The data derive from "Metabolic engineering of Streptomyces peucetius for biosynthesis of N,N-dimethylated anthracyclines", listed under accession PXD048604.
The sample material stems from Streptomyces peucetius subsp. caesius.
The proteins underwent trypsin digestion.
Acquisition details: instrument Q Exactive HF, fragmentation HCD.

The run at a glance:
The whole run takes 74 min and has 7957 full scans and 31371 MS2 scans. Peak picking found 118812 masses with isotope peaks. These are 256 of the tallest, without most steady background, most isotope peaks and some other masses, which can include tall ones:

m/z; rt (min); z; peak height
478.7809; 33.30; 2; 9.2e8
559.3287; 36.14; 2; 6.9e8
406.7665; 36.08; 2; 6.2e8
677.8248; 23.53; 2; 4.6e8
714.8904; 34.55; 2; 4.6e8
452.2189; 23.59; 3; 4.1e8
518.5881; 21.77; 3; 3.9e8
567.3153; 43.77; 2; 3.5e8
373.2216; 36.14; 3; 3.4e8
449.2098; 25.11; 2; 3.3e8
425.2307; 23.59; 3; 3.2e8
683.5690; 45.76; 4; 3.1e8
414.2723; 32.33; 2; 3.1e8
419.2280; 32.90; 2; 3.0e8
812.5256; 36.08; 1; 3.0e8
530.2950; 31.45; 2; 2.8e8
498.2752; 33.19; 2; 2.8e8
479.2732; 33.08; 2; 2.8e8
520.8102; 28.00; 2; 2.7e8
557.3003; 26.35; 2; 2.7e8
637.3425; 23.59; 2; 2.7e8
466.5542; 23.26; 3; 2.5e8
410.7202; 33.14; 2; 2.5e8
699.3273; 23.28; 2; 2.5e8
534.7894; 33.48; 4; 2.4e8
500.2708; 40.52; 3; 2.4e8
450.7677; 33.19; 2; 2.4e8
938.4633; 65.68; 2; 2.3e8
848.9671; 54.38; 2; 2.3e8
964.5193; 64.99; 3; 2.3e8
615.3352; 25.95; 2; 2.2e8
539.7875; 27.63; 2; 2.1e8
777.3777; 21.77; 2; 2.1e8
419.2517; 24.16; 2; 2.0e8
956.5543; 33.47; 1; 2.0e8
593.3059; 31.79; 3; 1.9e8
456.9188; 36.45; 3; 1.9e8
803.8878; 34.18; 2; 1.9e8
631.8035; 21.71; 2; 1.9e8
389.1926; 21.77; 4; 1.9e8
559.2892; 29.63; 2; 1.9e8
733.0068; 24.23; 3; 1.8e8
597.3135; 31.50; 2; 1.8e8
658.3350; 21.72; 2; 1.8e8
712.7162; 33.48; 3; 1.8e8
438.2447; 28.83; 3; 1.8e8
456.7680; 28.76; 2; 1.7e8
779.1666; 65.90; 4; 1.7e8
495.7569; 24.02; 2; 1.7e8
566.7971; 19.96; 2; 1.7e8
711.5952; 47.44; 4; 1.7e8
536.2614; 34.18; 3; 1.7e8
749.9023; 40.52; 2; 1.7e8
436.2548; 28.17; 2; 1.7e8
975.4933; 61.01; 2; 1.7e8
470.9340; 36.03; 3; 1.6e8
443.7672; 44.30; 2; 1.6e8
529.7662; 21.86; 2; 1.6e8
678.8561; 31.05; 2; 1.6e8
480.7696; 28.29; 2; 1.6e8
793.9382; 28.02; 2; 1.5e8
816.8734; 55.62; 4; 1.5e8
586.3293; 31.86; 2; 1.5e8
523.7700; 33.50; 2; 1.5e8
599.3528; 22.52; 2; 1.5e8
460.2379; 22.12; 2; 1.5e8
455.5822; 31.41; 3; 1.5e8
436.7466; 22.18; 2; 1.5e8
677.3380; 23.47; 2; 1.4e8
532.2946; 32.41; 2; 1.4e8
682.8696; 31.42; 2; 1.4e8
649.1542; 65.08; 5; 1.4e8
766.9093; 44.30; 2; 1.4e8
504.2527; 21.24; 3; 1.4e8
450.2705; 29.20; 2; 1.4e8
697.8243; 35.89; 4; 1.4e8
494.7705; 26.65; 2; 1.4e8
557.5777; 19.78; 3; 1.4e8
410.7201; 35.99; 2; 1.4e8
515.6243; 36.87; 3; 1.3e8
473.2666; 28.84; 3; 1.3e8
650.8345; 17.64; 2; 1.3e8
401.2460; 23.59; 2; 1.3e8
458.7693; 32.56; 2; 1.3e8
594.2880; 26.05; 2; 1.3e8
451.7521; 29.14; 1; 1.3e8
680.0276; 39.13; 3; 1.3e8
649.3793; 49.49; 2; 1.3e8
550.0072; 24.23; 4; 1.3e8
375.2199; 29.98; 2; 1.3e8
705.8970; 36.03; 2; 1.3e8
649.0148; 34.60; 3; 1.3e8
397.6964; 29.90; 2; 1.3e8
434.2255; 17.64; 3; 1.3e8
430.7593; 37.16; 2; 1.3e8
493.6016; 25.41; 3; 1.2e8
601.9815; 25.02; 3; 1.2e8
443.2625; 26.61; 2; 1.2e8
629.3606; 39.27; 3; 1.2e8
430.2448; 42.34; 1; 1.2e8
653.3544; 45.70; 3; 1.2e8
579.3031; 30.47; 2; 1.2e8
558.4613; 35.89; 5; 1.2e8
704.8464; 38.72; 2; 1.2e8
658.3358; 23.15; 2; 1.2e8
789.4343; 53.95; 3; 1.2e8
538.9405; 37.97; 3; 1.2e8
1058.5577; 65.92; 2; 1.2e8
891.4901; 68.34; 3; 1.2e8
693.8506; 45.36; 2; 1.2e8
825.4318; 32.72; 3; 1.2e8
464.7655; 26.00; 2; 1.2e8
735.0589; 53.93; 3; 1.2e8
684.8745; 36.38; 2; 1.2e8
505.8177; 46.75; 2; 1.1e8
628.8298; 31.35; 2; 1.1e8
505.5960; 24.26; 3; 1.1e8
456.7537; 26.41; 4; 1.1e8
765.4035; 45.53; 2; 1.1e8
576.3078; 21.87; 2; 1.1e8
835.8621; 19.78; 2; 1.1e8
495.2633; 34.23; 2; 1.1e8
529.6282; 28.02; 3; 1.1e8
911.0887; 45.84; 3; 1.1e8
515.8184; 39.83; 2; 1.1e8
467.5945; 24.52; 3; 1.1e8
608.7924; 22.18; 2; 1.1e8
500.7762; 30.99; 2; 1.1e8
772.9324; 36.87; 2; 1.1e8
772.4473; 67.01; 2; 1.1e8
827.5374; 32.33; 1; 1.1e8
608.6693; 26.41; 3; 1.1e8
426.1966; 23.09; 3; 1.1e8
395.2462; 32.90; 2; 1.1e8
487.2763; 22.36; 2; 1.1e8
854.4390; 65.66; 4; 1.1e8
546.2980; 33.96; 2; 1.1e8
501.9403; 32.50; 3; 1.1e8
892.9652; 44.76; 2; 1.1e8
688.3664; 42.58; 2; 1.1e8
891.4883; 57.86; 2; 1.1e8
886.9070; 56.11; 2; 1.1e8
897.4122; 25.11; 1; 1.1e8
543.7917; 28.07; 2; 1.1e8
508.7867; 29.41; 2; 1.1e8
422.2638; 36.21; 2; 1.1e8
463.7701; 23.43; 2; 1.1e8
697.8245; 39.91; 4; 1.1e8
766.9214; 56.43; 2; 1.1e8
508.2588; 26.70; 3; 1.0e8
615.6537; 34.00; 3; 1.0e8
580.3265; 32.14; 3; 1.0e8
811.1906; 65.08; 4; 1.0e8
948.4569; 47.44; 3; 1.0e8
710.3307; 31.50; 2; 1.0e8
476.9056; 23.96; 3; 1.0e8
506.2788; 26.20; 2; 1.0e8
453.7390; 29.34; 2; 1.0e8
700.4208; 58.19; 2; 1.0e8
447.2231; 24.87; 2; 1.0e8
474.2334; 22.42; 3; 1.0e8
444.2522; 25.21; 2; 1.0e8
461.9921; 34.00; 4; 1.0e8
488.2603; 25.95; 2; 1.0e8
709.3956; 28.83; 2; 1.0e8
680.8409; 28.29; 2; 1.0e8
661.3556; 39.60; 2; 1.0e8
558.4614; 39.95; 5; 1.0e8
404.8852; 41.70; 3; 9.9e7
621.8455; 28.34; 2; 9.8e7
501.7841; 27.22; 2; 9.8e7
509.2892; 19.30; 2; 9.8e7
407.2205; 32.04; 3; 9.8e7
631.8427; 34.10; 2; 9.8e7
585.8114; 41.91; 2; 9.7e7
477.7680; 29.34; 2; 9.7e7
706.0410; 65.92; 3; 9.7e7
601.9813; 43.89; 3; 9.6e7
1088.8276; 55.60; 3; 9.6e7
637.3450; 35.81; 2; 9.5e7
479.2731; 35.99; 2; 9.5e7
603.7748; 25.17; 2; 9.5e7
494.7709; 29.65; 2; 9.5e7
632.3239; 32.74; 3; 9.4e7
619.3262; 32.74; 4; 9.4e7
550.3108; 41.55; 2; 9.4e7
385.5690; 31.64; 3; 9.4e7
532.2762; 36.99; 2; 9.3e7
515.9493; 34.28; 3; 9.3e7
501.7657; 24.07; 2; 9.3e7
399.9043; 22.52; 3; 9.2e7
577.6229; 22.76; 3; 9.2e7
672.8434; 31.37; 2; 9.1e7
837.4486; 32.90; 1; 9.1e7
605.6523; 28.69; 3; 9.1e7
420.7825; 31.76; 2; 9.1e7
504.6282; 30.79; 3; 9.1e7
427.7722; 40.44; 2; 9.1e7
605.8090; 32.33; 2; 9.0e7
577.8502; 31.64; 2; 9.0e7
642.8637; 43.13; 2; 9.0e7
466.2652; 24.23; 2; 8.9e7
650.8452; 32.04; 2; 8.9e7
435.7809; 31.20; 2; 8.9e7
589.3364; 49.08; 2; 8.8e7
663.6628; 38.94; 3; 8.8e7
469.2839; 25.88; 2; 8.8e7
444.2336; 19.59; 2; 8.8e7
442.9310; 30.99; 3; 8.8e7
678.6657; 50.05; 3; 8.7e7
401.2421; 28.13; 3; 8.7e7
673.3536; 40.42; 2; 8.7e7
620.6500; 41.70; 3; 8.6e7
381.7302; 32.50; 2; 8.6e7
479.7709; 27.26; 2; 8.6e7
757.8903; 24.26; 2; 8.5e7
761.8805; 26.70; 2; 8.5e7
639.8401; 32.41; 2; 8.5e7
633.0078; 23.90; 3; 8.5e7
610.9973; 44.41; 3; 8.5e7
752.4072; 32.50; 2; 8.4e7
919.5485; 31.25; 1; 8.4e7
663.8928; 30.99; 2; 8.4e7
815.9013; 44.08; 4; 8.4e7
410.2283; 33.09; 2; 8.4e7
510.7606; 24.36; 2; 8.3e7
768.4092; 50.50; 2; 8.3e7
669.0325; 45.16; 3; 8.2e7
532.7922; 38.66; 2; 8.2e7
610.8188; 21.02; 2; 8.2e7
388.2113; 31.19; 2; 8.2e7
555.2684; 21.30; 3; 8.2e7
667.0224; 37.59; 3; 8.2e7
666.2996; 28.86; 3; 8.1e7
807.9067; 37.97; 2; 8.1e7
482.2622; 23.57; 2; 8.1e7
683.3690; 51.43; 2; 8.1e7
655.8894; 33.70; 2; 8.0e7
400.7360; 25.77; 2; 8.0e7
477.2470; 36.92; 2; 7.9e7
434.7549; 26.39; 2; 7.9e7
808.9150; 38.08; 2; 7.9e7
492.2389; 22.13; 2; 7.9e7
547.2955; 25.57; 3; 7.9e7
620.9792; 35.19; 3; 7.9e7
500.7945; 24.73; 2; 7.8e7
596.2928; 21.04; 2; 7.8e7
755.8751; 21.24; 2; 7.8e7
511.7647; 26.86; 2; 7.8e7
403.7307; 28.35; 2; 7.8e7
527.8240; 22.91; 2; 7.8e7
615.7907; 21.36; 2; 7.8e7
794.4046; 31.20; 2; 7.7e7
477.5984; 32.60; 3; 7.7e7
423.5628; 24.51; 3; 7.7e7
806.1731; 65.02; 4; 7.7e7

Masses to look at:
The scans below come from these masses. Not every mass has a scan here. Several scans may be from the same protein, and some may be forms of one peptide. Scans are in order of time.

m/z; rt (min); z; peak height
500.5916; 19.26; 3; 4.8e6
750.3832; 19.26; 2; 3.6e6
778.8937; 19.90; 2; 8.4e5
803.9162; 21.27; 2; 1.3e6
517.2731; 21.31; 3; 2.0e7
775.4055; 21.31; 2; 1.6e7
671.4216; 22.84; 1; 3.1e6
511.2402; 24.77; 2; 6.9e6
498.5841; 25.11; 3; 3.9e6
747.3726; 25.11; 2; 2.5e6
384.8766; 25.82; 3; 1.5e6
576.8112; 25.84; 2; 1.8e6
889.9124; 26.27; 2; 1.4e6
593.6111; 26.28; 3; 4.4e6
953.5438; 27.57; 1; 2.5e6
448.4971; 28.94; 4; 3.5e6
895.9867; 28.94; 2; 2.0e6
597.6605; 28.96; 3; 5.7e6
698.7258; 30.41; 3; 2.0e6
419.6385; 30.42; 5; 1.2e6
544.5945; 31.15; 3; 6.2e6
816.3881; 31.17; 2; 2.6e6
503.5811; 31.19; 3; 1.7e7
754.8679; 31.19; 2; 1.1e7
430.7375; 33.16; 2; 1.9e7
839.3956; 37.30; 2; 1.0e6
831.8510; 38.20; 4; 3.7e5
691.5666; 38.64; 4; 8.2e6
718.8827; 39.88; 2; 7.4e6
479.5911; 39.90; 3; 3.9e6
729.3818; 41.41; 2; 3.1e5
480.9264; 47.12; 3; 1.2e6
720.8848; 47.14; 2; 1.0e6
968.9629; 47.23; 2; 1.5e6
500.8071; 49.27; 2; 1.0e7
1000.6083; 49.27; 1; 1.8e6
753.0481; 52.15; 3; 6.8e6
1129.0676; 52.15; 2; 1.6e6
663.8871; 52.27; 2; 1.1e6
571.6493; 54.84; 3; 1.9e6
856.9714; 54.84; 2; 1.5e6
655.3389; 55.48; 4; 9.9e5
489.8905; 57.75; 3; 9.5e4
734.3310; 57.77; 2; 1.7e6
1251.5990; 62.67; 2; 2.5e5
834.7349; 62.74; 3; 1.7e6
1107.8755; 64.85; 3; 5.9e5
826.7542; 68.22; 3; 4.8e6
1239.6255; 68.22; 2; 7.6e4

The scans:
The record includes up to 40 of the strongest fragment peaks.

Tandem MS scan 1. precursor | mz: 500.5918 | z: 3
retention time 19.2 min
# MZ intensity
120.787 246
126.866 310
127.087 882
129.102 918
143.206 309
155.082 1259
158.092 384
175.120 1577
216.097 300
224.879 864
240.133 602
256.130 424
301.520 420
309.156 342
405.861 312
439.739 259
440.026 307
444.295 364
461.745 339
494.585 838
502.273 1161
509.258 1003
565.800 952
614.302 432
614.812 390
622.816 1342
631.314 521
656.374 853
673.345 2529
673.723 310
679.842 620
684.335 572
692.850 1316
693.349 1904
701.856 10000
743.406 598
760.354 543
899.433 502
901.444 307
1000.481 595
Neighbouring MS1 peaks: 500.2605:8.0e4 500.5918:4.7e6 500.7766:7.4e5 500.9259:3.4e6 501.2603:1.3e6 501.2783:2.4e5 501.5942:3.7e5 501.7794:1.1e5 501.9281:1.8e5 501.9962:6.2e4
Peptide call: PGTNLTREEAQQR
Confidence: high
Also possible: none
Assignments: y1 (175.120); y4 (502.273); y5 (631.314); y6 (760.354); y8^2 (509.258); y9^2 (565.800); y10^2 (622.816); y11^2 (673.345); y12^2 (701.856); b2 (155.082); b3 (256.130); y1-NH3 (158.092); y7-NH3 (899.433); y8-NH3 (1000.481); y10-NH3^2 (614.302); y12-H2O^2 (692.850); y12-NH3^2 (693.349); a2 (127.087); p-H2O^3 (494.585); internal-TN (216.097)

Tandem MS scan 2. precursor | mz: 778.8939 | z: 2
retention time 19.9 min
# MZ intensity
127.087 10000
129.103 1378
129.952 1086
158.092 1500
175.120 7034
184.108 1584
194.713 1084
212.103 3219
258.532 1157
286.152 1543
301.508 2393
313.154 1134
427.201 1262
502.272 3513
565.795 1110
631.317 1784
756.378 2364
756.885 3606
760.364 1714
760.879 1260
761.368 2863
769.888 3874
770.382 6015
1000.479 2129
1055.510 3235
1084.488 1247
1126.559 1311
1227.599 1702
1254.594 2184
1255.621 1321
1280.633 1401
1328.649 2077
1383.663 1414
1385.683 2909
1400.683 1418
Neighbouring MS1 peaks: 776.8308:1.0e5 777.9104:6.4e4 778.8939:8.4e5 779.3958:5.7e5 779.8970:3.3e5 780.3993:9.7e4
Relative to scan 1, the neutral mass is about 57.02 Da heavier. The peaks in common include scan 1's y1, y4, y5, y6 and y9^2. Shifted by that mass: scan 1's b2 to 212.103, b3 to 313.154.
Peptide call: [Carbamidomethyl]-PGTNLTREEAQQR
Confidence: medium
Also possible: none
Assignments: y1 (175.120); y4 (502.272); y5 (631.317); y6 (760.364); y9^2 (565.795); b2 (212.103); b3 (313.154); b4 (427.201); b9 (1055.510); b10 (1126.559); b11 (1254.594); y1-NH3 (158.092); y2-NH3 (286.152); y8-NH3 (1000.479); y10-NH3 (1227.599); y11-NH3 (1328.649); y12-NH3 (1385.683); a1 (127.087); a2 (184.108); p-H2O^2 (769.888); p-NH3^2 (770.382)

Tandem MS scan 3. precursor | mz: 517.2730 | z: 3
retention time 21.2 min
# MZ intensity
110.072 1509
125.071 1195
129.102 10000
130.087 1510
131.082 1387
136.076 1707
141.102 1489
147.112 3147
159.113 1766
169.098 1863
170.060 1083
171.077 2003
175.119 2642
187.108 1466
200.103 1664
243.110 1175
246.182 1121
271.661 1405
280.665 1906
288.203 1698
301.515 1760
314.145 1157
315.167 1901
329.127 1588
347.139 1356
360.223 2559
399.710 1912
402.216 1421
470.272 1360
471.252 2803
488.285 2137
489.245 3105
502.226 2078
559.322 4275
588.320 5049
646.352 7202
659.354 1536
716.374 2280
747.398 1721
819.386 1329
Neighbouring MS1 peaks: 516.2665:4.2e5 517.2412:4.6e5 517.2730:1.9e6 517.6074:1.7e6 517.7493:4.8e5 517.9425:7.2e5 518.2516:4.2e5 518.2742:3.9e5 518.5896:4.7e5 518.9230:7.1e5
Peptide call: KLC[Carbamidomethyl]SVAGSTSAQNVK
Confidence: high
Also possible: none
Assignments: y1 (147.112); y2 (246.182); y3 (360.223); y4 (488.285); y5 (559.322); y6 (646.352); y7 (747.398); b3 (402.216); b4 (489.245); b5 (588.320); b6 (659.354); b7 (716.374); y1-H2O (129.102); y1-NH3 (130.087); y4-H2O (470.272); y4-NH3 (471.252); y6-NH3^2 (315.167); internal-SV-CO (159.113); internal-SV-H2O (169.098); internal-SV (187.108); internal-AQ (200.103); internal-QN (243.110); internal-AQN (314.145); internal-C[Carbamidomethyl]SV-H2O (329.127); internal-C[Carbamidomethyl]SV (347.139)

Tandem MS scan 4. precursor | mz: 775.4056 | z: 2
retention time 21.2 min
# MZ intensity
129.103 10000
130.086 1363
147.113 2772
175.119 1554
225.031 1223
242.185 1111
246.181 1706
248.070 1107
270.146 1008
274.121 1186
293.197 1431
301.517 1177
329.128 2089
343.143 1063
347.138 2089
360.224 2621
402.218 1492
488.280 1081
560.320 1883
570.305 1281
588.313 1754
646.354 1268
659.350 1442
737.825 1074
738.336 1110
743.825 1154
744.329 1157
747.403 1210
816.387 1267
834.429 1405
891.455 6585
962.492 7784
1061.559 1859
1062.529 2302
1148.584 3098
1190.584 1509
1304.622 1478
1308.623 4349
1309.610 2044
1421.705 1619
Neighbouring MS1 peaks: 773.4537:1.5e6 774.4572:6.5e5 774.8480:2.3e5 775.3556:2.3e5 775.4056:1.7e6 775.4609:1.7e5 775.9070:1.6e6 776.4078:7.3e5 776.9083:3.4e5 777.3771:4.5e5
The same neutral mass as scan 3, in a different charge state and at about the same time. Recurring here: scan 3's b5, b6, y1, y2, y3, y4, y6 and y7.
Peptide call: KLC[Carbamidomethyl]SVAGSTSAQNVK
Confidence: high
Also possible: none
Assignments: y1 (147.113); y2 (246.181); y3 (360.224); y4 (488.280); y6 (646.354); y7 (747.403); y8 (834.429); y9 (891.455); y10 (962.492); y11 (1061.559); y12 (1148.584); y13 (1308.623); y14 (1421.705); b2 (242.185); b3 (402.218); b5 (588.313); b6 (659.350); b11 (1062.529); b12 (1190.584); b13 (1304.622); y1-H2O (129.103); y1-NH3 (130.086); b5-H2O (570.305); a5 (560.320); internal-C[Carbamidomethyl]S (248.070); internal-LC[Carbamidomethyl] (274.121); internal-C[Carbamidomethyl]SV-H2O (329.128); internal-C[Carbamidomethyl]SV (347.138)

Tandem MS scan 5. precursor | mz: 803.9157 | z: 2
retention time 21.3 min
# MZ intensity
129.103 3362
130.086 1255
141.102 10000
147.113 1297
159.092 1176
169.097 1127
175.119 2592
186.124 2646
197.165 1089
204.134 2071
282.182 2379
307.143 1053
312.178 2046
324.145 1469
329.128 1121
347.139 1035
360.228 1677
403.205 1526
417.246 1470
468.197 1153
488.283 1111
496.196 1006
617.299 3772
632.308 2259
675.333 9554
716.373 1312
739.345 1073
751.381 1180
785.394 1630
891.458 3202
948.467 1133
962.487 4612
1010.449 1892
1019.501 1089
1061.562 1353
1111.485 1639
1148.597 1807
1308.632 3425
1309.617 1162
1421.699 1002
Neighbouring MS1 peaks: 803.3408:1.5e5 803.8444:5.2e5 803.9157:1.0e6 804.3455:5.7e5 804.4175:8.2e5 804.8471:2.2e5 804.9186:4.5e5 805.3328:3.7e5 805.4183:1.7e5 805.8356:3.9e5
Relative to scan 3, the neutral mass is about 57.02 Da heavier. Recurring here: that scan's y1, y3 and y4. Shifted by that mass: scan 3's b6 to 716.373.
Peptide call: [Carbamidomethyl]-KLC[Carbamidomethyl]SVAGSTSAQNVK
Confidence: low
Also possible: K[Carbamidomethyl]LC[Carbamidomethyl]SVAGSTSAQNVK - very low
The peaks do not settle the modification site.
Assignments under the best match: y1 (147.113); y3 (360.228); y4 (488.283); y9 (891.458); y10 (962.487); y11 (1061.562); y12 (1148.597); y13 (1308.632); y14 (1421.699); b1 (186.124); b6 (716.373); y1-H2O (129.103); y1-NH3 (130.086); b2-NH3 (282.182); internal-C[Carbamidomethyl]SV-H2O (329.128); internal-C[Carbamidomethyl]SV (347.139)

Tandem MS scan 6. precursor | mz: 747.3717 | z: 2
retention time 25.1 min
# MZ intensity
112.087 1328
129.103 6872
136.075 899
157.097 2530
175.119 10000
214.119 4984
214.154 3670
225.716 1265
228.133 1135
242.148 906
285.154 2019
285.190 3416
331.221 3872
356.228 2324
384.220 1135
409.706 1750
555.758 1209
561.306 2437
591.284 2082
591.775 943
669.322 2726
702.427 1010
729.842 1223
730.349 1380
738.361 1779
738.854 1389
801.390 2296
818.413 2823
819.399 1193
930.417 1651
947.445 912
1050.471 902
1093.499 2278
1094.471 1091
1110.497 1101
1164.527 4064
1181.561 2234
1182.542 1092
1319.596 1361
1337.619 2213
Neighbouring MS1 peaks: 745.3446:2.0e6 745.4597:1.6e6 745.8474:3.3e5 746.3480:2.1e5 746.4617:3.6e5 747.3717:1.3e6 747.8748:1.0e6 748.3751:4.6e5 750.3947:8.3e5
Peptide call: GVGVAYEGAETERR
Confidence: high
Also possible: none
Assignments: y1 (175.119); y2 (331.221); y4 (561.306); y7 (818.413); y7^2 (409.706); y8 (947.445); y9 (1110.497); y9^2 (555.758); y10 (1181.561); y10^2 (591.284); y12 (1337.619); y12^2 (669.322); b2 (157.097); b3 (214.119); b5 (384.220); b13 (1319.596); y7-NH3 (801.390); y8-NH3 (930.417); y9-NH3 (1093.499); y10-NH3 (1164.527); a2 (129.103); a5 (356.228); p-H2O^2 (738.361); p-NH3^2 (738.854); internal-GVA (228.133); imm R-NH3 (112.087); imm Y (136.075)

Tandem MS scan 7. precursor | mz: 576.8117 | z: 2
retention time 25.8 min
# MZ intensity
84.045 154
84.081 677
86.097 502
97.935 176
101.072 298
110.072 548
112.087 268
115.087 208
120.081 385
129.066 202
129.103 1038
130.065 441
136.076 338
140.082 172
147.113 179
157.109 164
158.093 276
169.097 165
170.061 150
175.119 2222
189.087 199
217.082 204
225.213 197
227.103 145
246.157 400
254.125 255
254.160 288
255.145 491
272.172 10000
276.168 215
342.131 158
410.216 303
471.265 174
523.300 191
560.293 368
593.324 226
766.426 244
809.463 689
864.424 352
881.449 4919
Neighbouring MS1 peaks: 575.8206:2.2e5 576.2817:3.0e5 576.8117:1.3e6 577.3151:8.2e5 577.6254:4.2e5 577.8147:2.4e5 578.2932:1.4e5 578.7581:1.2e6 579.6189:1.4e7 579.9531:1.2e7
Peptide call: NRVGLPEDPR
Confidence: fairly high
Also possible: none
Assignments: y1 (175.119); y2 (272.172); b7 (766.426); b8 (881.449); y1-H2O (157.109); y1-NH3 (158.093); y2-H2O (254.160); y2-NH3 (255.145); b2-NH3 (254.125); b4-NH3 (410.216); b5-NH3 (523.300); b8-NH3 (864.424); internal-PE (227.103); internal-PED (342.131); imm E-H2O (84.045); imm L/I (86.097); imm R-NH3 (112.087)

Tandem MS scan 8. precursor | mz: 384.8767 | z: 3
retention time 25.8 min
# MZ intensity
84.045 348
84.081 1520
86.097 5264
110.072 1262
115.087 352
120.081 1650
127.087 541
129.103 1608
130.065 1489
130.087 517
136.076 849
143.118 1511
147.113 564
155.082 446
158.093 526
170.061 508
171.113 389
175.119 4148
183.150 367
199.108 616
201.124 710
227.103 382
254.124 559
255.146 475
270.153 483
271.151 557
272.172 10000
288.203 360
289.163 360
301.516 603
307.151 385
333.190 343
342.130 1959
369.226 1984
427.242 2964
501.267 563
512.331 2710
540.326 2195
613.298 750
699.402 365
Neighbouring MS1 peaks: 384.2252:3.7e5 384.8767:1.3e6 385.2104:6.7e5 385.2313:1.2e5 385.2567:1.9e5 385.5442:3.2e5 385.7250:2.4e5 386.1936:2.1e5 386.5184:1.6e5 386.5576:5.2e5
Peptide call: NRVGLPEDPR
Confidence: high
Also possible: none
Assignments: y1 (175.119); y2 (272.172); y5 (613.298); y5^2 (307.151); b2 (271.151); b4 (427.242); b5 (540.326); y1-NH3 (158.093); y2-NH3 (255.146); b2-NH3 (254.124); a5 (512.331); internal-GL-CO (143.118); internal-GL (171.113); internal-PE-CO (199.108); internal-PE (227.103); internal-PED (342.130); imm E-H2O (84.045); imm L/I (86.097)

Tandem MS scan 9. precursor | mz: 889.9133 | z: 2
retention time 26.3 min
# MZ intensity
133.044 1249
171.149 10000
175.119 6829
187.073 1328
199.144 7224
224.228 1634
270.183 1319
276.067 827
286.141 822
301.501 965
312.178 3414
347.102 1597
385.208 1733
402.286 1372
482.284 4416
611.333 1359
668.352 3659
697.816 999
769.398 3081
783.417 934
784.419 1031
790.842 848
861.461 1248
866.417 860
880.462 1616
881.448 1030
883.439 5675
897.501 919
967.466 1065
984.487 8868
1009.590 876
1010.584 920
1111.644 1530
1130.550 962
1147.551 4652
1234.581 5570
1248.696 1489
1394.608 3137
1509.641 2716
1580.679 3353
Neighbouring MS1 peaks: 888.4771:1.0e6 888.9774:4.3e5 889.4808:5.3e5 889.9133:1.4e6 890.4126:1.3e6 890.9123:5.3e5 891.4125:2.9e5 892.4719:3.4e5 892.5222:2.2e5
Peptide call: VVADC[Carbamidomethyl]SYTNTGEGLHR
Confidence: high
Also possible: none
Assignments: y1 (175.119); y2 (312.178); y4 (482.284); y5 (611.333); y6 (668.352); y7 (769.398); y8 (883.439); y9 (984.487); y10 (1147.551); y11 (1234.581); y12 (1394.608); y12^2 (697.816); y13 (1509.641); y14 (1580.679); y14^2 (790.842); b2 (199.144); b3 (270.183); b4 (385.208); y8-NH3 (866.417); y9-NH3 (967.466); a2 (171.149); internal-AD (187.073); internal-DC[Carbamidomethyl] (276.067); internal-VAD (286.141); internal-ADC[Carbamidomethyl] (347.102); imm C(cam) (133.044)

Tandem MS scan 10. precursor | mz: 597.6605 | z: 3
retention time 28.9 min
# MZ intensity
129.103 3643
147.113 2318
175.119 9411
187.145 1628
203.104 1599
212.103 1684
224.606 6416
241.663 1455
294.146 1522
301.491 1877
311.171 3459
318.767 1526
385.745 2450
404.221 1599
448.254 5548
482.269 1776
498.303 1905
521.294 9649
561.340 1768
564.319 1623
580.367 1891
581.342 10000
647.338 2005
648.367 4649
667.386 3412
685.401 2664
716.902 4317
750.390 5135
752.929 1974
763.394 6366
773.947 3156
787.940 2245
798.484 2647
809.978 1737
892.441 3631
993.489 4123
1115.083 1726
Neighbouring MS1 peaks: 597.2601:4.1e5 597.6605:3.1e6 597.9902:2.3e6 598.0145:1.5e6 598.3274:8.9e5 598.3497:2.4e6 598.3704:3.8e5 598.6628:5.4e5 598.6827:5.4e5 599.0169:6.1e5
Peptide call: KRVEATITEDSLTTAR
Confidence: high
Also possible: none
Assignments: y1 (175.119); y4 (448.254); y5 (561.340); y6 (648.367); y7 (763.394); y8 (892.441); y9 (993.489); b6 (685.401); b7 (798.484); b6-H2O (667.386)

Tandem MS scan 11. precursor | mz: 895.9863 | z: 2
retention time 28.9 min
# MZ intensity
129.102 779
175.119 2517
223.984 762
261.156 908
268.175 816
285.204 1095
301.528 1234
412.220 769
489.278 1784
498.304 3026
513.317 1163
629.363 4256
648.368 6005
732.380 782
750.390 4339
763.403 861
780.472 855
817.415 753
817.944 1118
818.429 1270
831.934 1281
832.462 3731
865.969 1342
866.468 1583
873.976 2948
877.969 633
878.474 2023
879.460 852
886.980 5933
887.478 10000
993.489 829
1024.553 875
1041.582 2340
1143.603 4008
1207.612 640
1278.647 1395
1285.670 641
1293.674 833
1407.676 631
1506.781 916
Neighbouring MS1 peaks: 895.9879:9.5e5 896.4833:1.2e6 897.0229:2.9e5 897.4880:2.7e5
Same neutral mass as scan 10, at another charge and at about the same time. Shared peaks include scan 10's y1, y6, y7 and y9.
Peptide call: KRVEATITEDSLTTAR
Confidence: high
Also possible: none
Assignments: y1 (175.119); y6 (648.368); y7 (763.403); y9 (993.489); y11 (1207.612); y12 (1278.647); y13 (1407.676); y14 (1506.781); y15^2 (831.934); b2 (285.204); b4 (513.317); b10 (1143.603); b2-NH3 (268.175); b7-H2O (780.472); p-H2O^2 (886.980); p-NH3^2 (887.478)

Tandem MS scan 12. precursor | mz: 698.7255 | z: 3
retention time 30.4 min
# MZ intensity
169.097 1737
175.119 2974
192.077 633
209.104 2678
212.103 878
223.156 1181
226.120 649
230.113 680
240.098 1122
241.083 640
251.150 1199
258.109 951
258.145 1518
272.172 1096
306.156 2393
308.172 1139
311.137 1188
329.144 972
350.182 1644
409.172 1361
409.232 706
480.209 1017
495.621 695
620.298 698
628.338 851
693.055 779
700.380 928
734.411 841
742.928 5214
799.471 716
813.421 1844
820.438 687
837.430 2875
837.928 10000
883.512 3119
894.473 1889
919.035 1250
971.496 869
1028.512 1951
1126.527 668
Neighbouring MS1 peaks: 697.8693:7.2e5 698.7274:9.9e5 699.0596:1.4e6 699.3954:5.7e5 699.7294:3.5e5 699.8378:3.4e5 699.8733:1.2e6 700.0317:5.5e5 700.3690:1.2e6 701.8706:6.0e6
Peptide call: QEAPALPAGAKGEPVLRPHR
Confidence: fairly high
Also possible: none
Assignments: y1 (175.119); y3 (409.232); y14^2 (742.928); y15^2 (799.471); y17^2 (883.512); y18^2 (919.035); b2 (258.109); b3 (329.144); y14-NH3^2 (734.411); b2-H2O (240.098); b2-NH3 (241.083); b3-H2O (311.137); b4-NH3 (409.172); b5-NH3 (480.209); a2 (230.113); p-NH3^3 (693.055); internal-PAG (226.120)

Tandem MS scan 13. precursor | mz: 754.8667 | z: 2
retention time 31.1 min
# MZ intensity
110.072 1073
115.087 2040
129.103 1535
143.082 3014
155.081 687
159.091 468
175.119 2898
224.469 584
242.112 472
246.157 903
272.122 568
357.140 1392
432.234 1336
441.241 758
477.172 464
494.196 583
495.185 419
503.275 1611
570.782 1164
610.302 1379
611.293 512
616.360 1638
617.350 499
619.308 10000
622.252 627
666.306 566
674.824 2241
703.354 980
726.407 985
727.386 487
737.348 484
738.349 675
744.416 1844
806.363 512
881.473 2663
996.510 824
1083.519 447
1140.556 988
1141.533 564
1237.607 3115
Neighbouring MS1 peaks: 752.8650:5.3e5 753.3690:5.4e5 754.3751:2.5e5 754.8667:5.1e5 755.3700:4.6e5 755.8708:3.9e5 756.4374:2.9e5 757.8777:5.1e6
Peptide call: AAEPGSDHQLAWAR
Confidence: high
Also possible: none
Assignments: y1 (175.119); y2 (246.157); y3 (432.234); y4 (503.275); y5 (616.360); y6 (744.416); y7 (881.473); y7^2 (441.241); y8 (996.510); y10 (1140.556); y10^2 (570.782); y11 (1237.607); y11^2 (619.308); b2 (143.082); b3 (272.122); y6-NH3 (727.386); y11-H2O^2 (610.302); y12-H2O^2 (674.824); a2 (115.087); internal-PG (155.081); internal-PGS (242.112); internal-PGSD (357.140); internal-PGSDH (494.196); imm H (110.072); imm W (159.091)

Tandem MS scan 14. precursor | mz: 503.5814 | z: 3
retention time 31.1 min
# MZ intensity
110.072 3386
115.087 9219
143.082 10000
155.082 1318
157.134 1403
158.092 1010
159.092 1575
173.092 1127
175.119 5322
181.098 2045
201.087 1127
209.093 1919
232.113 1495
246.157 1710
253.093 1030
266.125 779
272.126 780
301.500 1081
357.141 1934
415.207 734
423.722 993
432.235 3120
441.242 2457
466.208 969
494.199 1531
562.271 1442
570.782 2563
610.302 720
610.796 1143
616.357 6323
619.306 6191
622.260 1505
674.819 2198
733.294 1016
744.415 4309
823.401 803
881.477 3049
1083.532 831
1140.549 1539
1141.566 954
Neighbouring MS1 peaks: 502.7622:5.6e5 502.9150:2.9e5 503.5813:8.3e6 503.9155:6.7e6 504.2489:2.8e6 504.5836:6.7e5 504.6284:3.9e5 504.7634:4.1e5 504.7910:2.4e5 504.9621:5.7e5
The same neutral mass as scan 13, at another charge and at about the same time. The peaks in common include that scan's y3, y5, y6, y7, y7^2, y10, y10^2 and y11^2.
Peptide call: AAEPGSDHQLAWAR
Confidence: high
Also possible: none
Assignments: y1 (175.119); y2 (246.157); y3 (432.235); y5 (616.357); y6 (744.415); y7 (881.477); y7^2 (441.242); y9 (1083.532); y10 (1140.549); y10^2 (570.782); y11^2 (619.306); b2 (143.082); b3 (272.126); y1-NH3 (158.092); y3-NH3 (415.207); y10-NH3^2 (562.271); y11-H2O^2 (610.302); y11-NH3^2 (610.796); y12-H2O^2 (674.819); a2 (115.087); internal-PG (155.082); internal-AE-CO (173.092); internal-AE (201.087); internal-DH (253.093); internal-HQ (266.125); internal-PGSD (357.141); internal-PGSDH (494.199); internal-PGSDHQ (622.260); imm H (110.072); imm W (159.092)

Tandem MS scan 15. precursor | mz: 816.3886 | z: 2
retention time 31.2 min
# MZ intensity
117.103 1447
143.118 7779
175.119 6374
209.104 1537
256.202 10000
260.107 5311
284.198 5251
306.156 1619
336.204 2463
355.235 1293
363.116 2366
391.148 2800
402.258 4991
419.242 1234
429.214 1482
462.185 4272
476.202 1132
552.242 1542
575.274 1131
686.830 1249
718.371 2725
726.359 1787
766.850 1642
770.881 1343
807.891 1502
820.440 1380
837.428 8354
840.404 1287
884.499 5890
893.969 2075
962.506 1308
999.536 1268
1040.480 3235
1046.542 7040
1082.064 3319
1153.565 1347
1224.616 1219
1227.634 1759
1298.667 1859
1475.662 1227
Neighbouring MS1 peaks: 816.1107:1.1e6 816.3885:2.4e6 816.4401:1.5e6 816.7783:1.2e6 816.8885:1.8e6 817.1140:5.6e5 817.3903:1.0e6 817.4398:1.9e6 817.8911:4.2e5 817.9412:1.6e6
Peptide call: VC[Carbamidomethyl]MAIAENPEDARR
Confidence: high
Also possible: none
Assignments: y1 (175.119); y3 (402.258); y7^2 (429.214); y12^2 (686.830); y13^2 (766.850); b2 (260.107); b3 (391.148); b4 (462.185); b5 (575.274); y6-NH3 (726.359); y7-NH3 (840.404); y9-NH3 (1040.480); y10-NH3 (1153.565); internal-C[Carbamidomethyl]MA (363.116); internal-C[Carbamidomethyl]MAI (476.202)

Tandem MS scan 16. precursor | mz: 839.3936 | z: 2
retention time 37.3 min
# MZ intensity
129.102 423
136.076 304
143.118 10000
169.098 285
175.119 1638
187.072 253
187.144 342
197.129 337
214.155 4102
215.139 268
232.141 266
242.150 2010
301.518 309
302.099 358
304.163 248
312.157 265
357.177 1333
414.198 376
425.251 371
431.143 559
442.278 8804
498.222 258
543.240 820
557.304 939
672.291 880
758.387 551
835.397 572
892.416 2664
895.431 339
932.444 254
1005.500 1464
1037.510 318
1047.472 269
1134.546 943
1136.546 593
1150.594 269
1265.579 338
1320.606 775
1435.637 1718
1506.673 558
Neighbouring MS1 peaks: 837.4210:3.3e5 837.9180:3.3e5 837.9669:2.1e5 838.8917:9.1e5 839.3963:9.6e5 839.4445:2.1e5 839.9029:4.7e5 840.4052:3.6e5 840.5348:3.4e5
Peptide call: no reliable match

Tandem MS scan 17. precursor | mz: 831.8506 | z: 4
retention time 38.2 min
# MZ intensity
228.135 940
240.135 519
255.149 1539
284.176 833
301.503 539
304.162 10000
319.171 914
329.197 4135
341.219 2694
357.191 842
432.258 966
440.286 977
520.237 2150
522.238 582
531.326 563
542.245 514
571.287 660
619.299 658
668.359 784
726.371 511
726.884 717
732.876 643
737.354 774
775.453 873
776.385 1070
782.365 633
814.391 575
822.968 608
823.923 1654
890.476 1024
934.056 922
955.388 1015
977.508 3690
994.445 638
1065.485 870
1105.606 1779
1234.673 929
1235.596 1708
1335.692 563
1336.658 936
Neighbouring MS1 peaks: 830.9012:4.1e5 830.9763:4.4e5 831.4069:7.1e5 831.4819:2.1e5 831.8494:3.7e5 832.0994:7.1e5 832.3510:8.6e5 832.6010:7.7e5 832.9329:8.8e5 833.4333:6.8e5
Peptide call: not identified

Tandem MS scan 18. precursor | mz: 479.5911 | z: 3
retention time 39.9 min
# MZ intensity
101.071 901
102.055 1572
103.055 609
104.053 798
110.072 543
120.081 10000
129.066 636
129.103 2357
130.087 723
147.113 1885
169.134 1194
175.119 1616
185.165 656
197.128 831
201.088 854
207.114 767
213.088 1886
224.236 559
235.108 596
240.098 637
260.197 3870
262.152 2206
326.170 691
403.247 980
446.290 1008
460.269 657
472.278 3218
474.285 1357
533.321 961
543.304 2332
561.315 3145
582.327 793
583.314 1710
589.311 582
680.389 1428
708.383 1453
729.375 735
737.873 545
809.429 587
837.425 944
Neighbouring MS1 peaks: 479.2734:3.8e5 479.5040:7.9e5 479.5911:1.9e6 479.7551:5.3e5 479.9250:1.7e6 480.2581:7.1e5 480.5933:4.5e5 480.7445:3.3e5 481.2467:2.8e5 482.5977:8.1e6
Peptide call: RVFASFEQPDLK
Confidence: high
Also possible: none
Assignments: y1 (147.113); y2 (260.197); y4 (472.278); y6 (729.375); b3 (403.247); b4 (474.285); b5 (561.315); b6 (708.383); b7 (837.425); y1-H2O (129.103); y1-NH3 (130.087); y5-H2O (582.327); y5-NH3 (583.314); b5-H2O (543.304); a4 (446.290); a5 (533.321); a6 (680.389); a7 (809.429); internal-SF-CO (207.114); internal-PD (213.088); internal-SF (235.108); internal-PDL (326.170); imm Q (101.071); imm E (102.055); imm F (120.081)

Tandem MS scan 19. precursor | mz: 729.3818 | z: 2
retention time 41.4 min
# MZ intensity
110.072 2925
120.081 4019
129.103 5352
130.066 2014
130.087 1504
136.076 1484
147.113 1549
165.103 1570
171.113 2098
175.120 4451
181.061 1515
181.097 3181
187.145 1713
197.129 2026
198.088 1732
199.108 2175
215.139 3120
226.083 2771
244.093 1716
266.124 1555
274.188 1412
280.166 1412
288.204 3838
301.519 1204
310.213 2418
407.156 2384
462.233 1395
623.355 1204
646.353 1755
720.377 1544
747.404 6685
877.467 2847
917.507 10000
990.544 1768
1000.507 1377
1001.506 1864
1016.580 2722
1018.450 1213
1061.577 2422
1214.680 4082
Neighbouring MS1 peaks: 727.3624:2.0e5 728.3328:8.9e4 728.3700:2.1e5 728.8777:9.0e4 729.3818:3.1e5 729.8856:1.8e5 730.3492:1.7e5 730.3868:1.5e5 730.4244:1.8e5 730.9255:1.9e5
Peptide call: QDPTVGITALGTER
Confidence: fairly high
Also possible: none
Assignments: y1 (175.120); y4 (462.233); y6 (646.353); y7 (747.404); y9 (917.507); y10 (1016.580); y12 (1214.680); b2 (244.093); b2-H2O (226.083); p-H2O^2 (720.377)

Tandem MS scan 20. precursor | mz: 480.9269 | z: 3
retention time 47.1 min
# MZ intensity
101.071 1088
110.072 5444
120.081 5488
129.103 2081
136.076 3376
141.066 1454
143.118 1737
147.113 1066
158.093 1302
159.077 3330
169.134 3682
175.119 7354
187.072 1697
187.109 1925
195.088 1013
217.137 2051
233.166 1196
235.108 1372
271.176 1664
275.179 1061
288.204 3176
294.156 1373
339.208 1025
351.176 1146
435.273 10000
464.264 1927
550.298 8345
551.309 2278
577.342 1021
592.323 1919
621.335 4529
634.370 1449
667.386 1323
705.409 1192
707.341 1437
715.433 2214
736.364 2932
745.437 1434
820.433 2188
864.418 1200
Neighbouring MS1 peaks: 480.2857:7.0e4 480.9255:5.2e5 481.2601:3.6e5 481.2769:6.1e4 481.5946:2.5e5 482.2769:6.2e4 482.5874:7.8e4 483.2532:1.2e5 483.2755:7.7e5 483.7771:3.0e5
Peptide call: LGVHGLGADADFLR
Confidence: medium
Also possible: IGVHGLGADADFLR - very low
Mass alone cannot separate the I and L versions.
Assignments under the best match: y1 (175.119); y2 (288.204); y3 (435.273); y4 (550.298); y5 (621.335); y6 (736.364); y8 (864.418); b5 (464.264); b6 (577.342); b7 (634.370); b8 (705.409); b9 (820.433); y1-NH3 (158.093); y2-NH3 (271.176); a2 (143.118); internal-AD-CO (159.077); internal-AD (187.072); internal-HG (195.088); internal-GVH (294.156); internal-GVHG (351.176); imm H (110.072); imm F (120.081)

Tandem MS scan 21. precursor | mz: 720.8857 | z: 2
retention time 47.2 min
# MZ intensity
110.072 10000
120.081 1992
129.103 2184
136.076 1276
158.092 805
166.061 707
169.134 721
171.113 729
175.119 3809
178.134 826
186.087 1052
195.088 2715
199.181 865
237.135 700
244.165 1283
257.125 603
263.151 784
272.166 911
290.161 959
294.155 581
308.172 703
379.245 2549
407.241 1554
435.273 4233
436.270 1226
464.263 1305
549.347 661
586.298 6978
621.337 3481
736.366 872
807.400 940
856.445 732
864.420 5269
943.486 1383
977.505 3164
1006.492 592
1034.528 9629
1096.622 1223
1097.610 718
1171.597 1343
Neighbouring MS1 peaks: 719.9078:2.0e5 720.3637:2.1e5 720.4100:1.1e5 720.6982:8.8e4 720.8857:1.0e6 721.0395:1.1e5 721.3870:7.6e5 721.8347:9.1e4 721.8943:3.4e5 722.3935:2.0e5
Peptide call: LGVHGLGADADFLR
Confidence: medium
Also possible: IGVHGLGADADFLR - very low
Mass alone cannot separate the I and L versions.
Assignments under the best match: y1 (175.119); y3 (435.273); y5 (621.337); y6 (736.366); y7 (807.400); y8 (864.420); y9 (977.505); y10 (1034.528); y11 (1171.597); y11^2 (586.298); b2 (171.113); b4 (407.241); b5 (464.263); b11 (1006.492); y1-NH3 (158.092); a4 (379.245); a5 (436.270); internal-HG (195.088); internal-VH (237.135); internal-GVH (294.155); internal-HGL (308.172); imm H (110.072); imm F (120.081)

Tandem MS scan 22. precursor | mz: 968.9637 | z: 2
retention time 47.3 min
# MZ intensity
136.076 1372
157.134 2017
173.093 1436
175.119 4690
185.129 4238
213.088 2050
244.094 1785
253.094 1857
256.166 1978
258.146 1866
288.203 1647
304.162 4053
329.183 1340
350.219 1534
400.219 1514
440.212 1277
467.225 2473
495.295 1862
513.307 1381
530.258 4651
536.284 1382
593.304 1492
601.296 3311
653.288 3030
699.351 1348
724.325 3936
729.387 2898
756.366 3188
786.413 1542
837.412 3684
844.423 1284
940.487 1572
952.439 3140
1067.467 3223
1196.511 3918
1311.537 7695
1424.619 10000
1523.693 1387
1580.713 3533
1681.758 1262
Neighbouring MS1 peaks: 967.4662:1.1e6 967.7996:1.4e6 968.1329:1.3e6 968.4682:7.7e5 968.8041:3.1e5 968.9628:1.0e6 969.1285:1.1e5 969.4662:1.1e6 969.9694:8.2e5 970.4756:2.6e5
Peptide call: LAATGVLDEDDIAGEYER
Confidence: high
Also possible: none
Assignments: y1 (175.119); y2 (304.162); y3 (467.225); y5 (653.288); y6 (724.325); y7 (837.412); y8 (952.439); y9 (1067.467); y10 (1196.511); y11 (1311.537); y12 (1424.619); y13 (1523.693); y14 (1580.713); y15 (1681.758); b2 (185.129); b3 (256.166); b6 (513.307); b6-H2O (495.295); a2 (157.134); internal-AT (173.093); internal-TGV (258.146); internal-ATGV (329.183); imm Y (136.076)

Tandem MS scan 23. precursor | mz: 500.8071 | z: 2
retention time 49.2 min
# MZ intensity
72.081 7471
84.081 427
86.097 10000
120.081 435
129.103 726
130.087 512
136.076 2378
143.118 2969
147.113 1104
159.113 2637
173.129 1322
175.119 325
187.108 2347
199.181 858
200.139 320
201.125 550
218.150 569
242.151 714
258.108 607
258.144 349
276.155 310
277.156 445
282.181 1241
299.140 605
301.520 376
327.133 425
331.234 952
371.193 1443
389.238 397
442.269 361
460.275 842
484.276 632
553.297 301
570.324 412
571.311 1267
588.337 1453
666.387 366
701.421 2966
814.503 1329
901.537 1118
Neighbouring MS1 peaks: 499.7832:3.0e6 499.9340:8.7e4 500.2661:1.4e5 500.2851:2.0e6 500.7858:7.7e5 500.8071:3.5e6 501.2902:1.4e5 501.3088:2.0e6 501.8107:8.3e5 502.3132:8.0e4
Peptide call: VSILQEIAK
Confidence: high
Also possible: none
Assignments: y1 (147.113); y2 (218.150); y3 (331.234); y4 (460.275); y5 (588.337); y6 (701.421); y7 (814.503); y8 (901.537); b2 (187.108); y1-H2O (129.103); y1-NH3 (130.087); y2-H2O (200.139); y2-NH3 (201.125); y4-H2O (442.269); y5-H2O (570.324); y5-NH3 (571.311); b3-H2O (282.181); a2 (159.113); internal-LQ (242.151); internal-QE (258.108); internal-LQE (371.193); internal-ILQE (484.276); imm V (72.081); imm K-NH3 (84.081); imm L/I (86.097)

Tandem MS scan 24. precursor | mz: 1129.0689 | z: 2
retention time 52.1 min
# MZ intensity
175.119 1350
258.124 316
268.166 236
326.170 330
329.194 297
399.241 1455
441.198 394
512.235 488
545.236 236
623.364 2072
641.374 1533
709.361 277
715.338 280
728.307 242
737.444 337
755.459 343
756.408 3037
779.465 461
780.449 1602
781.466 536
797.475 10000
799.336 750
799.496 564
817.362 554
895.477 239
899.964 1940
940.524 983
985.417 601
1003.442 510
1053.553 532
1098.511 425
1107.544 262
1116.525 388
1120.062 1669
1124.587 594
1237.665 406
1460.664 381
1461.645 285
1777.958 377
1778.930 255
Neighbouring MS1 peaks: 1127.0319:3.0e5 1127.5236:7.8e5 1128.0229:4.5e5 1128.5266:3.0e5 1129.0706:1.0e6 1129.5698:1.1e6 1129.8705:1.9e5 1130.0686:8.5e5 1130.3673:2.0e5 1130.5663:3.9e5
Peptide call: ETLDATDAWLASADPNAALRR
Confidence: fairly high
Also possible: none
Assignments: y1 (175.119); y7 (797.475); y14^2 (756.408); y17^2 (899.964); b8 (817.362); b9 (1003.442); b10 (1116.525); b14 (1460.664); y7-NH3 (780.449); y8-NH3 (895.477); y10-NH3 (1053.553); y11-NH3 (1124.587); y12-NH3 (1237.665); b3-H2O (326.170); b4-H2O (441.198); b5-H2O (512.235); b7-H2O (728.307); b9-H2O (985.417); b10-H2O (1098.511); p-H2O^2 (1120.062); internal-AW (258.124); internal-PNAALR (623.364)

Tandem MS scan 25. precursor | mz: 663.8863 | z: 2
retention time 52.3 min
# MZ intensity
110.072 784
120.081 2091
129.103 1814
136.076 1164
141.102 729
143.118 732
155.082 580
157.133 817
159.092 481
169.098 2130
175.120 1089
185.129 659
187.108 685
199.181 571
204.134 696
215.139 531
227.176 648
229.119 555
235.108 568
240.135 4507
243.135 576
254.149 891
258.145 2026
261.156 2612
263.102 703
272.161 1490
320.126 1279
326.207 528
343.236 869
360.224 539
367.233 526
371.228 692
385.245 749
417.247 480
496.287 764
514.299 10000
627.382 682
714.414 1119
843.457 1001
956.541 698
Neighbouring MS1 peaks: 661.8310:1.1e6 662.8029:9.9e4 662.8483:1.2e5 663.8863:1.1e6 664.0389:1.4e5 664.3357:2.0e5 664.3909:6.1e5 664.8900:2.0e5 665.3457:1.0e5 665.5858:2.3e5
Peptide call: no reliable match

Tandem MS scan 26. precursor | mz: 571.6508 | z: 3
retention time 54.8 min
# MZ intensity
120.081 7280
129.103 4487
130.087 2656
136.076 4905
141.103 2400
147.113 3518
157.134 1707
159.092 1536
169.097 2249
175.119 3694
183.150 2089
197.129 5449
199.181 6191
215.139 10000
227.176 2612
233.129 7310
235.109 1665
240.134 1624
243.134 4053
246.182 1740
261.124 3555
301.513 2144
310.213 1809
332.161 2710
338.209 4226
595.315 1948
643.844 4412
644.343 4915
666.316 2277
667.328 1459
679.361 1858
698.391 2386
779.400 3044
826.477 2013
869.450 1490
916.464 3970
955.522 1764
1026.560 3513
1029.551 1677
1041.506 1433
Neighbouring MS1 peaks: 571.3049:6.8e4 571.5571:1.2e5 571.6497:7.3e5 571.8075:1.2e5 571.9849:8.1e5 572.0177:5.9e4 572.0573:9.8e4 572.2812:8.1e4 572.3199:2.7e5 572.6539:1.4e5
Peptide call: ELLAPYAEKYFAAVK
Confidence: high
Also possible: none
Assignments: y1 (147.113); y2 (246.182); y6 (698.391); y7 (826.477); y8 (955.522); y9 (1026.560); y10^2 (595.315); y11^2 (643.844); y12^2 (679.361); b2 (243.134); y1-H2O (129.103); y1-NH3 (130.087); b3-H2O (338.209); b8-H2O (869.450); a2 (215.139); internal-AP-CO (141.103); internal-AP (169.097); internal-LL-CO (199.181); internal-LL (227.176); internal-PY-CO (233.129); internal-YA (235.109); internal-PY (261.124); internal-APY (332.161); imm F (120.081); imm Y (136.076); y11^2 iso1 (644.343)

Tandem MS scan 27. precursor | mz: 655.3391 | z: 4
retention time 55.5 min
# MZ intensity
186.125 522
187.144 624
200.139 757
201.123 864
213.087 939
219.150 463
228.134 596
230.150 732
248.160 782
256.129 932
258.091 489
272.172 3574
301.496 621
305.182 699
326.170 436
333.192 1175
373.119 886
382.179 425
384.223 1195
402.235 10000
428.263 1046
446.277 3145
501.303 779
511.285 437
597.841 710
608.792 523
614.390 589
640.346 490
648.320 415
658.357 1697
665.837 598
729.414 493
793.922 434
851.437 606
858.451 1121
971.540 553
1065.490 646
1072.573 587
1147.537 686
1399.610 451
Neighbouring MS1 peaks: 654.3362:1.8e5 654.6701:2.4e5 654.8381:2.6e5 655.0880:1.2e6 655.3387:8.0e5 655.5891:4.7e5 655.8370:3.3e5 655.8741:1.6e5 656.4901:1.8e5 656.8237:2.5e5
Peptide call: FGKLPDPC[Carbamidomethyl]DSIGEKTIEDLVPGTK via the M+2 peak
Confidence: high
Also possible: none
Assignments: y2 (248.160); y3 (305.182); y4 (402.235); y5 (501.303); y6 (614.390); y7 (729.414); y8 (858.451); y9 (971.540); b3 (333.192); b4 (446.277); b5^2 (272.172); b6 (658.357); y2-H2O (230.150); y4-H2O (384.223); b4-H2O (428.263); b6-H2O (640.346); b13-NH3 (1399.610); internal-GK (186.125); internal-SI (201.123); internal-PD (213.087); internal-PGT (256.129); internal-PC[Carbamidomethyl] (258.091); internal-LPD (326.170); internal-DPC[Carbamidomethyl] (373.119)

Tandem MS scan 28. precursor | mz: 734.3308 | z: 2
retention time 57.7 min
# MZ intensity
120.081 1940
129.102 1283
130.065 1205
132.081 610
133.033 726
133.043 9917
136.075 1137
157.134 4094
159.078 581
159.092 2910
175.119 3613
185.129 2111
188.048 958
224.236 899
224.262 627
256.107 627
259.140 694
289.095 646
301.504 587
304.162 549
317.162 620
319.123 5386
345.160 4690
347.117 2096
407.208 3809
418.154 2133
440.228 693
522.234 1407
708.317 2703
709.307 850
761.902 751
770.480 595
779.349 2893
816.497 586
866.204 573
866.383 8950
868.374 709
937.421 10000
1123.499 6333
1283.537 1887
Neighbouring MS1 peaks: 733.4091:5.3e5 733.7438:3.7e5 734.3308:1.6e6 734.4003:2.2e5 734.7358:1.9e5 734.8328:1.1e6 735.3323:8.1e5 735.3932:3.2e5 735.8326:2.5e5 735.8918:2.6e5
Peptide call: ALC[Carbamidomethyl]WASAWDMTR
Confidence: high
Also possible: none
Assignments: y1 (175.119); y3 (407.208); y4 (522.234); y5 (708.317); y6 (779.349); y7 (866.383); y8 (937.421); y9 (1123.499); y10 (1283.537); b2 (185.129); b3 (345.160); y2-NH3 (259.140); a2 (157.134); a3 (317.162); internal-AS (159.078); internal-C[Carbamidomethyl]W-CO (319.123); internal-C[Carbamidomethyl]W (347.117); internal-C[Carbamidomethyl]WA (418.154); imm C(cam) (133.043); imm W (159.092)

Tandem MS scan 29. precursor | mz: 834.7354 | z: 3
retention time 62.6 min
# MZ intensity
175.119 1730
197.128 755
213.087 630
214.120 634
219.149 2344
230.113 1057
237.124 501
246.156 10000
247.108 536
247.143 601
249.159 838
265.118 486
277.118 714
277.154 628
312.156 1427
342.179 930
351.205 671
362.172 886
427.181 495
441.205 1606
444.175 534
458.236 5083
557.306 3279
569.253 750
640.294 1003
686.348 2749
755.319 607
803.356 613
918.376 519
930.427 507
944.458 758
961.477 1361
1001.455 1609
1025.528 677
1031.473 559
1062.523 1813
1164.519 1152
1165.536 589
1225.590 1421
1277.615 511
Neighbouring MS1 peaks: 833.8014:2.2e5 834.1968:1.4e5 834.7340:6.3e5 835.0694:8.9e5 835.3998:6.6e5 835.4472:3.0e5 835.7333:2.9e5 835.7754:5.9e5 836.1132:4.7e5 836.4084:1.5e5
Peptide call: FVDPVDEQAYLYTQFEVPDAR
Confidence: high
Also possible: none
Assignments: y1 (175.119); y2 (246.156); y4 (458.236); y5 (557.306); y6 (686.348); y8 (961.477); y9 (1062.523); y10 (1225.590); b2 (247.143); b3 (362.172); b8 (930.427); b9 (1001.455); b10 (1164.519); b11 (1277.615); a2 (219.149); internal-PV (197.128); internal-DP (213.087); internal-TQ (230.113); internal-YT-CO (237.124); internal-YT-H2O (247.108); internal-YL-CO (249.159); internal-YT (265.118); internal-FE (277.118); internal-YL (277.154); internal-VDP (312.156); internal-DPVD (427.181); internal-DEQA (444.175); internal-PVDEQ (569.253); internal-PVDEQA (640.294)

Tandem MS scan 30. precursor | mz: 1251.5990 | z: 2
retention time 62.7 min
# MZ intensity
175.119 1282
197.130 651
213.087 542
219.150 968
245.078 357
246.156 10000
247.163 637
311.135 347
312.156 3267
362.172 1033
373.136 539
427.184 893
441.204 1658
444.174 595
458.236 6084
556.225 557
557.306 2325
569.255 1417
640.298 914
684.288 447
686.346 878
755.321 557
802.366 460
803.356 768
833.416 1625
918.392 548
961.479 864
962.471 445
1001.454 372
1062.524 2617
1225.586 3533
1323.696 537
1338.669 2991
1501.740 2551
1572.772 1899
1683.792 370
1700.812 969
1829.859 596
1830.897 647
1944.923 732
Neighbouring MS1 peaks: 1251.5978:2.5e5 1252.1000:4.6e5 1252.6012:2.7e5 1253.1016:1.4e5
Same neutral mass as scan 29, at another charge and at about the same time. Recurring here: scan 29's y1, y2, y4, y5, y6, y8, y9 and y10.
Peptide call: FVDPVDEQAYLYTQFEVPDAR
Confidence: high
Also possible: none
Assignments: y1 (175.119); y2 (246.156); y4 (458.236); y5 (557.306); y6 (686.346); y7 (833.416); y8 (961.479); y9 (1062.524); y10 (1225.586); y11 (1338.669); y12 (1501.740); y13 (1572.772); y15 (1829.859); b3 (362.172); b7 (802.366); b9 (1001.454); y14-NH3 (1683.792); a2 (219.150); internal-PV (197.130); internal-DP (213.087); internal-DE (245.078); internal-VDP (312.156); internal-DEQ (373.136); internal-DPVD (427.184); internal-DEQA (444.174); internal-PVDEQ (569.255); internal-PVDEQA (640.298)

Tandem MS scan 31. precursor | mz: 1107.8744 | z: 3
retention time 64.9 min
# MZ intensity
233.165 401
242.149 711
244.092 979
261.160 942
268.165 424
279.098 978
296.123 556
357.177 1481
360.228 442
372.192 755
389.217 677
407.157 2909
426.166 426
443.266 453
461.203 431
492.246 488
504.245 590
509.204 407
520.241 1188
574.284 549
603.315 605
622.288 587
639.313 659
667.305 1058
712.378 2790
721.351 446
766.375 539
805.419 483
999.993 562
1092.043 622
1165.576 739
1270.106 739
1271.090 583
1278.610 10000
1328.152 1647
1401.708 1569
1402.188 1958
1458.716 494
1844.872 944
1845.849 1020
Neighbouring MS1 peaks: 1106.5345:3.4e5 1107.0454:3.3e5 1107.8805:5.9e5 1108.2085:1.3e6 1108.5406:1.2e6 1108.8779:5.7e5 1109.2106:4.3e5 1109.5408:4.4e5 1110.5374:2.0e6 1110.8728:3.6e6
Peptide call: YDQLFVPEFNAGAMENAGAVTIRDQYVFR
Confidence: fairly high
Also possible: none
Assignments: y5 (712.378); y14^2 (805.419); y20^2 (1092.043); y21^2 (1165.576); y23^2 (1278.610); y24^2 (1328.152); y25^2 (1401.708); b2 (279.098); b3 (407.157); b4 (520.241); b5 (667.305); b6 (766.375); y23-NH3^2 (1270.106); a4 (492.246); a5 (639.313); internal-LF-CO (233.165); internal-QL (242.149); internal-DQ (244.092); internal-LF (261.160); internal-DQL (357.177); internal-LFV (360.228); internal-QLF (389.217); internal-DQLF (504.245)

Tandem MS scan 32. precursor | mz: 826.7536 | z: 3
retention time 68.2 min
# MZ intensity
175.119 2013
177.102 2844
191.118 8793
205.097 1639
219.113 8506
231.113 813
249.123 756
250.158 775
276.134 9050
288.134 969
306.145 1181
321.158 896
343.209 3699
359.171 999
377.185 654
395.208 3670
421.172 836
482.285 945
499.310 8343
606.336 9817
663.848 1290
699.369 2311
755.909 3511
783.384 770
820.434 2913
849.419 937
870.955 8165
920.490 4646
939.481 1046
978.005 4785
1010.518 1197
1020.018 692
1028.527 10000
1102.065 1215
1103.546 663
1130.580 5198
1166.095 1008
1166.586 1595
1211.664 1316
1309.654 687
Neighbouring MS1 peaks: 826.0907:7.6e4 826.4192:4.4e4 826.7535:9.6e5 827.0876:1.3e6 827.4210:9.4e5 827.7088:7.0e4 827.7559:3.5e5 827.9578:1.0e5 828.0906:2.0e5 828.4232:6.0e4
Peptide call: FAGFTDVTELADAIAGVWDRPAR
Confidence: high
Also possible: none
Assignments: y1 (175.119); y3 (343.209); y4 (499.310); y4^2 (250.158); y11 (1211.664); y11^2 (606.336); y12^2 (663.848); y13^2 (699.369); y14^2 (755.909); y15^2 (820.434); y16^2 (870.955); y17^2 (920.490); y18^2 (978.005); y19^2 (1028.527); y20^2 (1102.065); y21^2 (1130.580); y22^2 (1166.095); b2 (219.113); b3 (276.134); y4-NH3 (482.285); y6-NH3 (783.384); y8-NH3 (939.481); y9-NH3 (1010.518); y12-NH3 (1309.654); y19-NH3^2 (1020.018); a2 (191.118); internal-GF-CO (177.102); internal-GF (205.097); internal-FT-H2O (231.113); internal-FT (249.123); internal-GFT-H2O (288.134); internal-GFT (306.145); internal-GFTD (421.172)

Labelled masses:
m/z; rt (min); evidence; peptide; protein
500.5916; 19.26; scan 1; PGTNLTREEAQQR; pepN
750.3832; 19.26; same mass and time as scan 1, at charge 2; PGTNLTREEAQQR; pepN
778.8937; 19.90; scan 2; [Carbamidomethyl]-PGTNLTREEAQQR (uncertain); pepN, if the peptide is right
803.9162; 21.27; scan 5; [Carbamidomethyl]-KLC[Carbamidomethyl]SVAGSTSAQNVK (site uncertain); -
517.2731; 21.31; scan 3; KLC[Carbamidomethyl]SVAGSTSAQNVK; -
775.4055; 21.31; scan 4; KLC[Carbamidomethyl]SVAGSTSAQNVK; -
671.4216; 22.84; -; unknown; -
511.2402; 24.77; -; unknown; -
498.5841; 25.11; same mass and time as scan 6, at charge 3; GVGVAYEGAETERR; -
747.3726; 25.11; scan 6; GVGVAYEGAETERR; -
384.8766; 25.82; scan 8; NRVGLPEDPR; -
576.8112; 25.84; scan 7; NRVGLPEDPR; -
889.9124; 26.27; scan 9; VVADC[Carbamidomethyl]SYTNTGEGLHR; pepN
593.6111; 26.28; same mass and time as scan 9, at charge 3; VVADC[Carbamidomethyl]SYTNTGEGLHR; pepN
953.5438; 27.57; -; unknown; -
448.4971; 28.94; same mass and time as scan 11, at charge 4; KRVEATITEDSLTTAR; -
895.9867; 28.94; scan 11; KRVEATITEDSLTTAR; -
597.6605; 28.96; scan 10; KRVEATITEDSLTTAR; -
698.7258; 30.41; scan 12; QEAPALPAGAKGEPVLRPHR; pepN
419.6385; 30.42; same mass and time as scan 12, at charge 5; QEAPALPAGAKGEPVLRPHR; pepN
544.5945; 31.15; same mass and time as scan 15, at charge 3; VC[Carbamidomethyl]MAIAENPEDARR; -
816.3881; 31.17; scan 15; VC[Carbamidomethyl]MAIAENPEDARR; -
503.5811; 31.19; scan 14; AAEPGSDHQLAWAR; pepN
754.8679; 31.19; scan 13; AAEPGSDHQLAWAR; pepN
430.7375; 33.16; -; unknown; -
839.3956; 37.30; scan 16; unknown; -
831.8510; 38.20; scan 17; unknown; -
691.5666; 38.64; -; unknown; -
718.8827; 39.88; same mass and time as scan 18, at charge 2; RVFASFEQPDLK; pepN
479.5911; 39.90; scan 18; RVFASFEQPDLK; pepN
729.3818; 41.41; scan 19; QDPTVGITALGTER; -
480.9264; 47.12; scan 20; LGVHGLGADADFLR (I or L uncertain); -
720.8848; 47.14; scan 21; LGVHGLGADADFLR (I or L uncertain); -
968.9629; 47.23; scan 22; LAATGVLDEDDIAGEYER; pepN
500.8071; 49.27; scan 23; VSILQEIAK; -
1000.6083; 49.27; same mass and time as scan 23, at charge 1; VSILQEIAK; -
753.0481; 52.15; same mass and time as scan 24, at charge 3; ETLDATDAWLASADPNAALRR; pepN
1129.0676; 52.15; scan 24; ETLDATDAWLASADPNAALRR; pepN
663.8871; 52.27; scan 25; unknown; -
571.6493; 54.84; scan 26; ELLAPYAEKYFAAVK; pepN
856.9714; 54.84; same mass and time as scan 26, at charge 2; ELLAPYAEKYFAAVK; pepN
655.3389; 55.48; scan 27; FGKLPDPC[Carbamidomethyl]DSIGEKTIEDLVPGTK via the M+2 peak; -
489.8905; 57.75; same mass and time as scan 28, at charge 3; ALC[Carbamidomethyl]WASAWDMTR; pepN
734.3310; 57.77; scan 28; ALC[Carbamidomethyl]WASAWDMTR; pepN
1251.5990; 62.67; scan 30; FVDPVDEQAYLYTQFEVPDAR; pepN
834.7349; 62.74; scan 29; FVDPVDEQAYLYTQFEVPDAR; pepN
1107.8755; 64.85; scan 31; YDQLFVPEFNAGAMENAGAVTIRDQYVFR; pepN
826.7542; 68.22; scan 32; FAGFTDVTELADAIAGVWDRPAR; -
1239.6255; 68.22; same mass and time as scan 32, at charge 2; FAGFTDVTELADAIAGVWDRPAR; -

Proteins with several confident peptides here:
- Scans 1, 9, 12, 13, 14, 18, 22, 24, 26, 28, 29, 30 and 31: 11 peptides of Aminopeptidase N (pepN, A0ABY6I568). These scans cover residues 2-14, 99-147, 253-281, 473-492, 571-582, 645-658, 700-717, 772-786 and 813-833 of its 856 residues. Scan 2 may belong here too.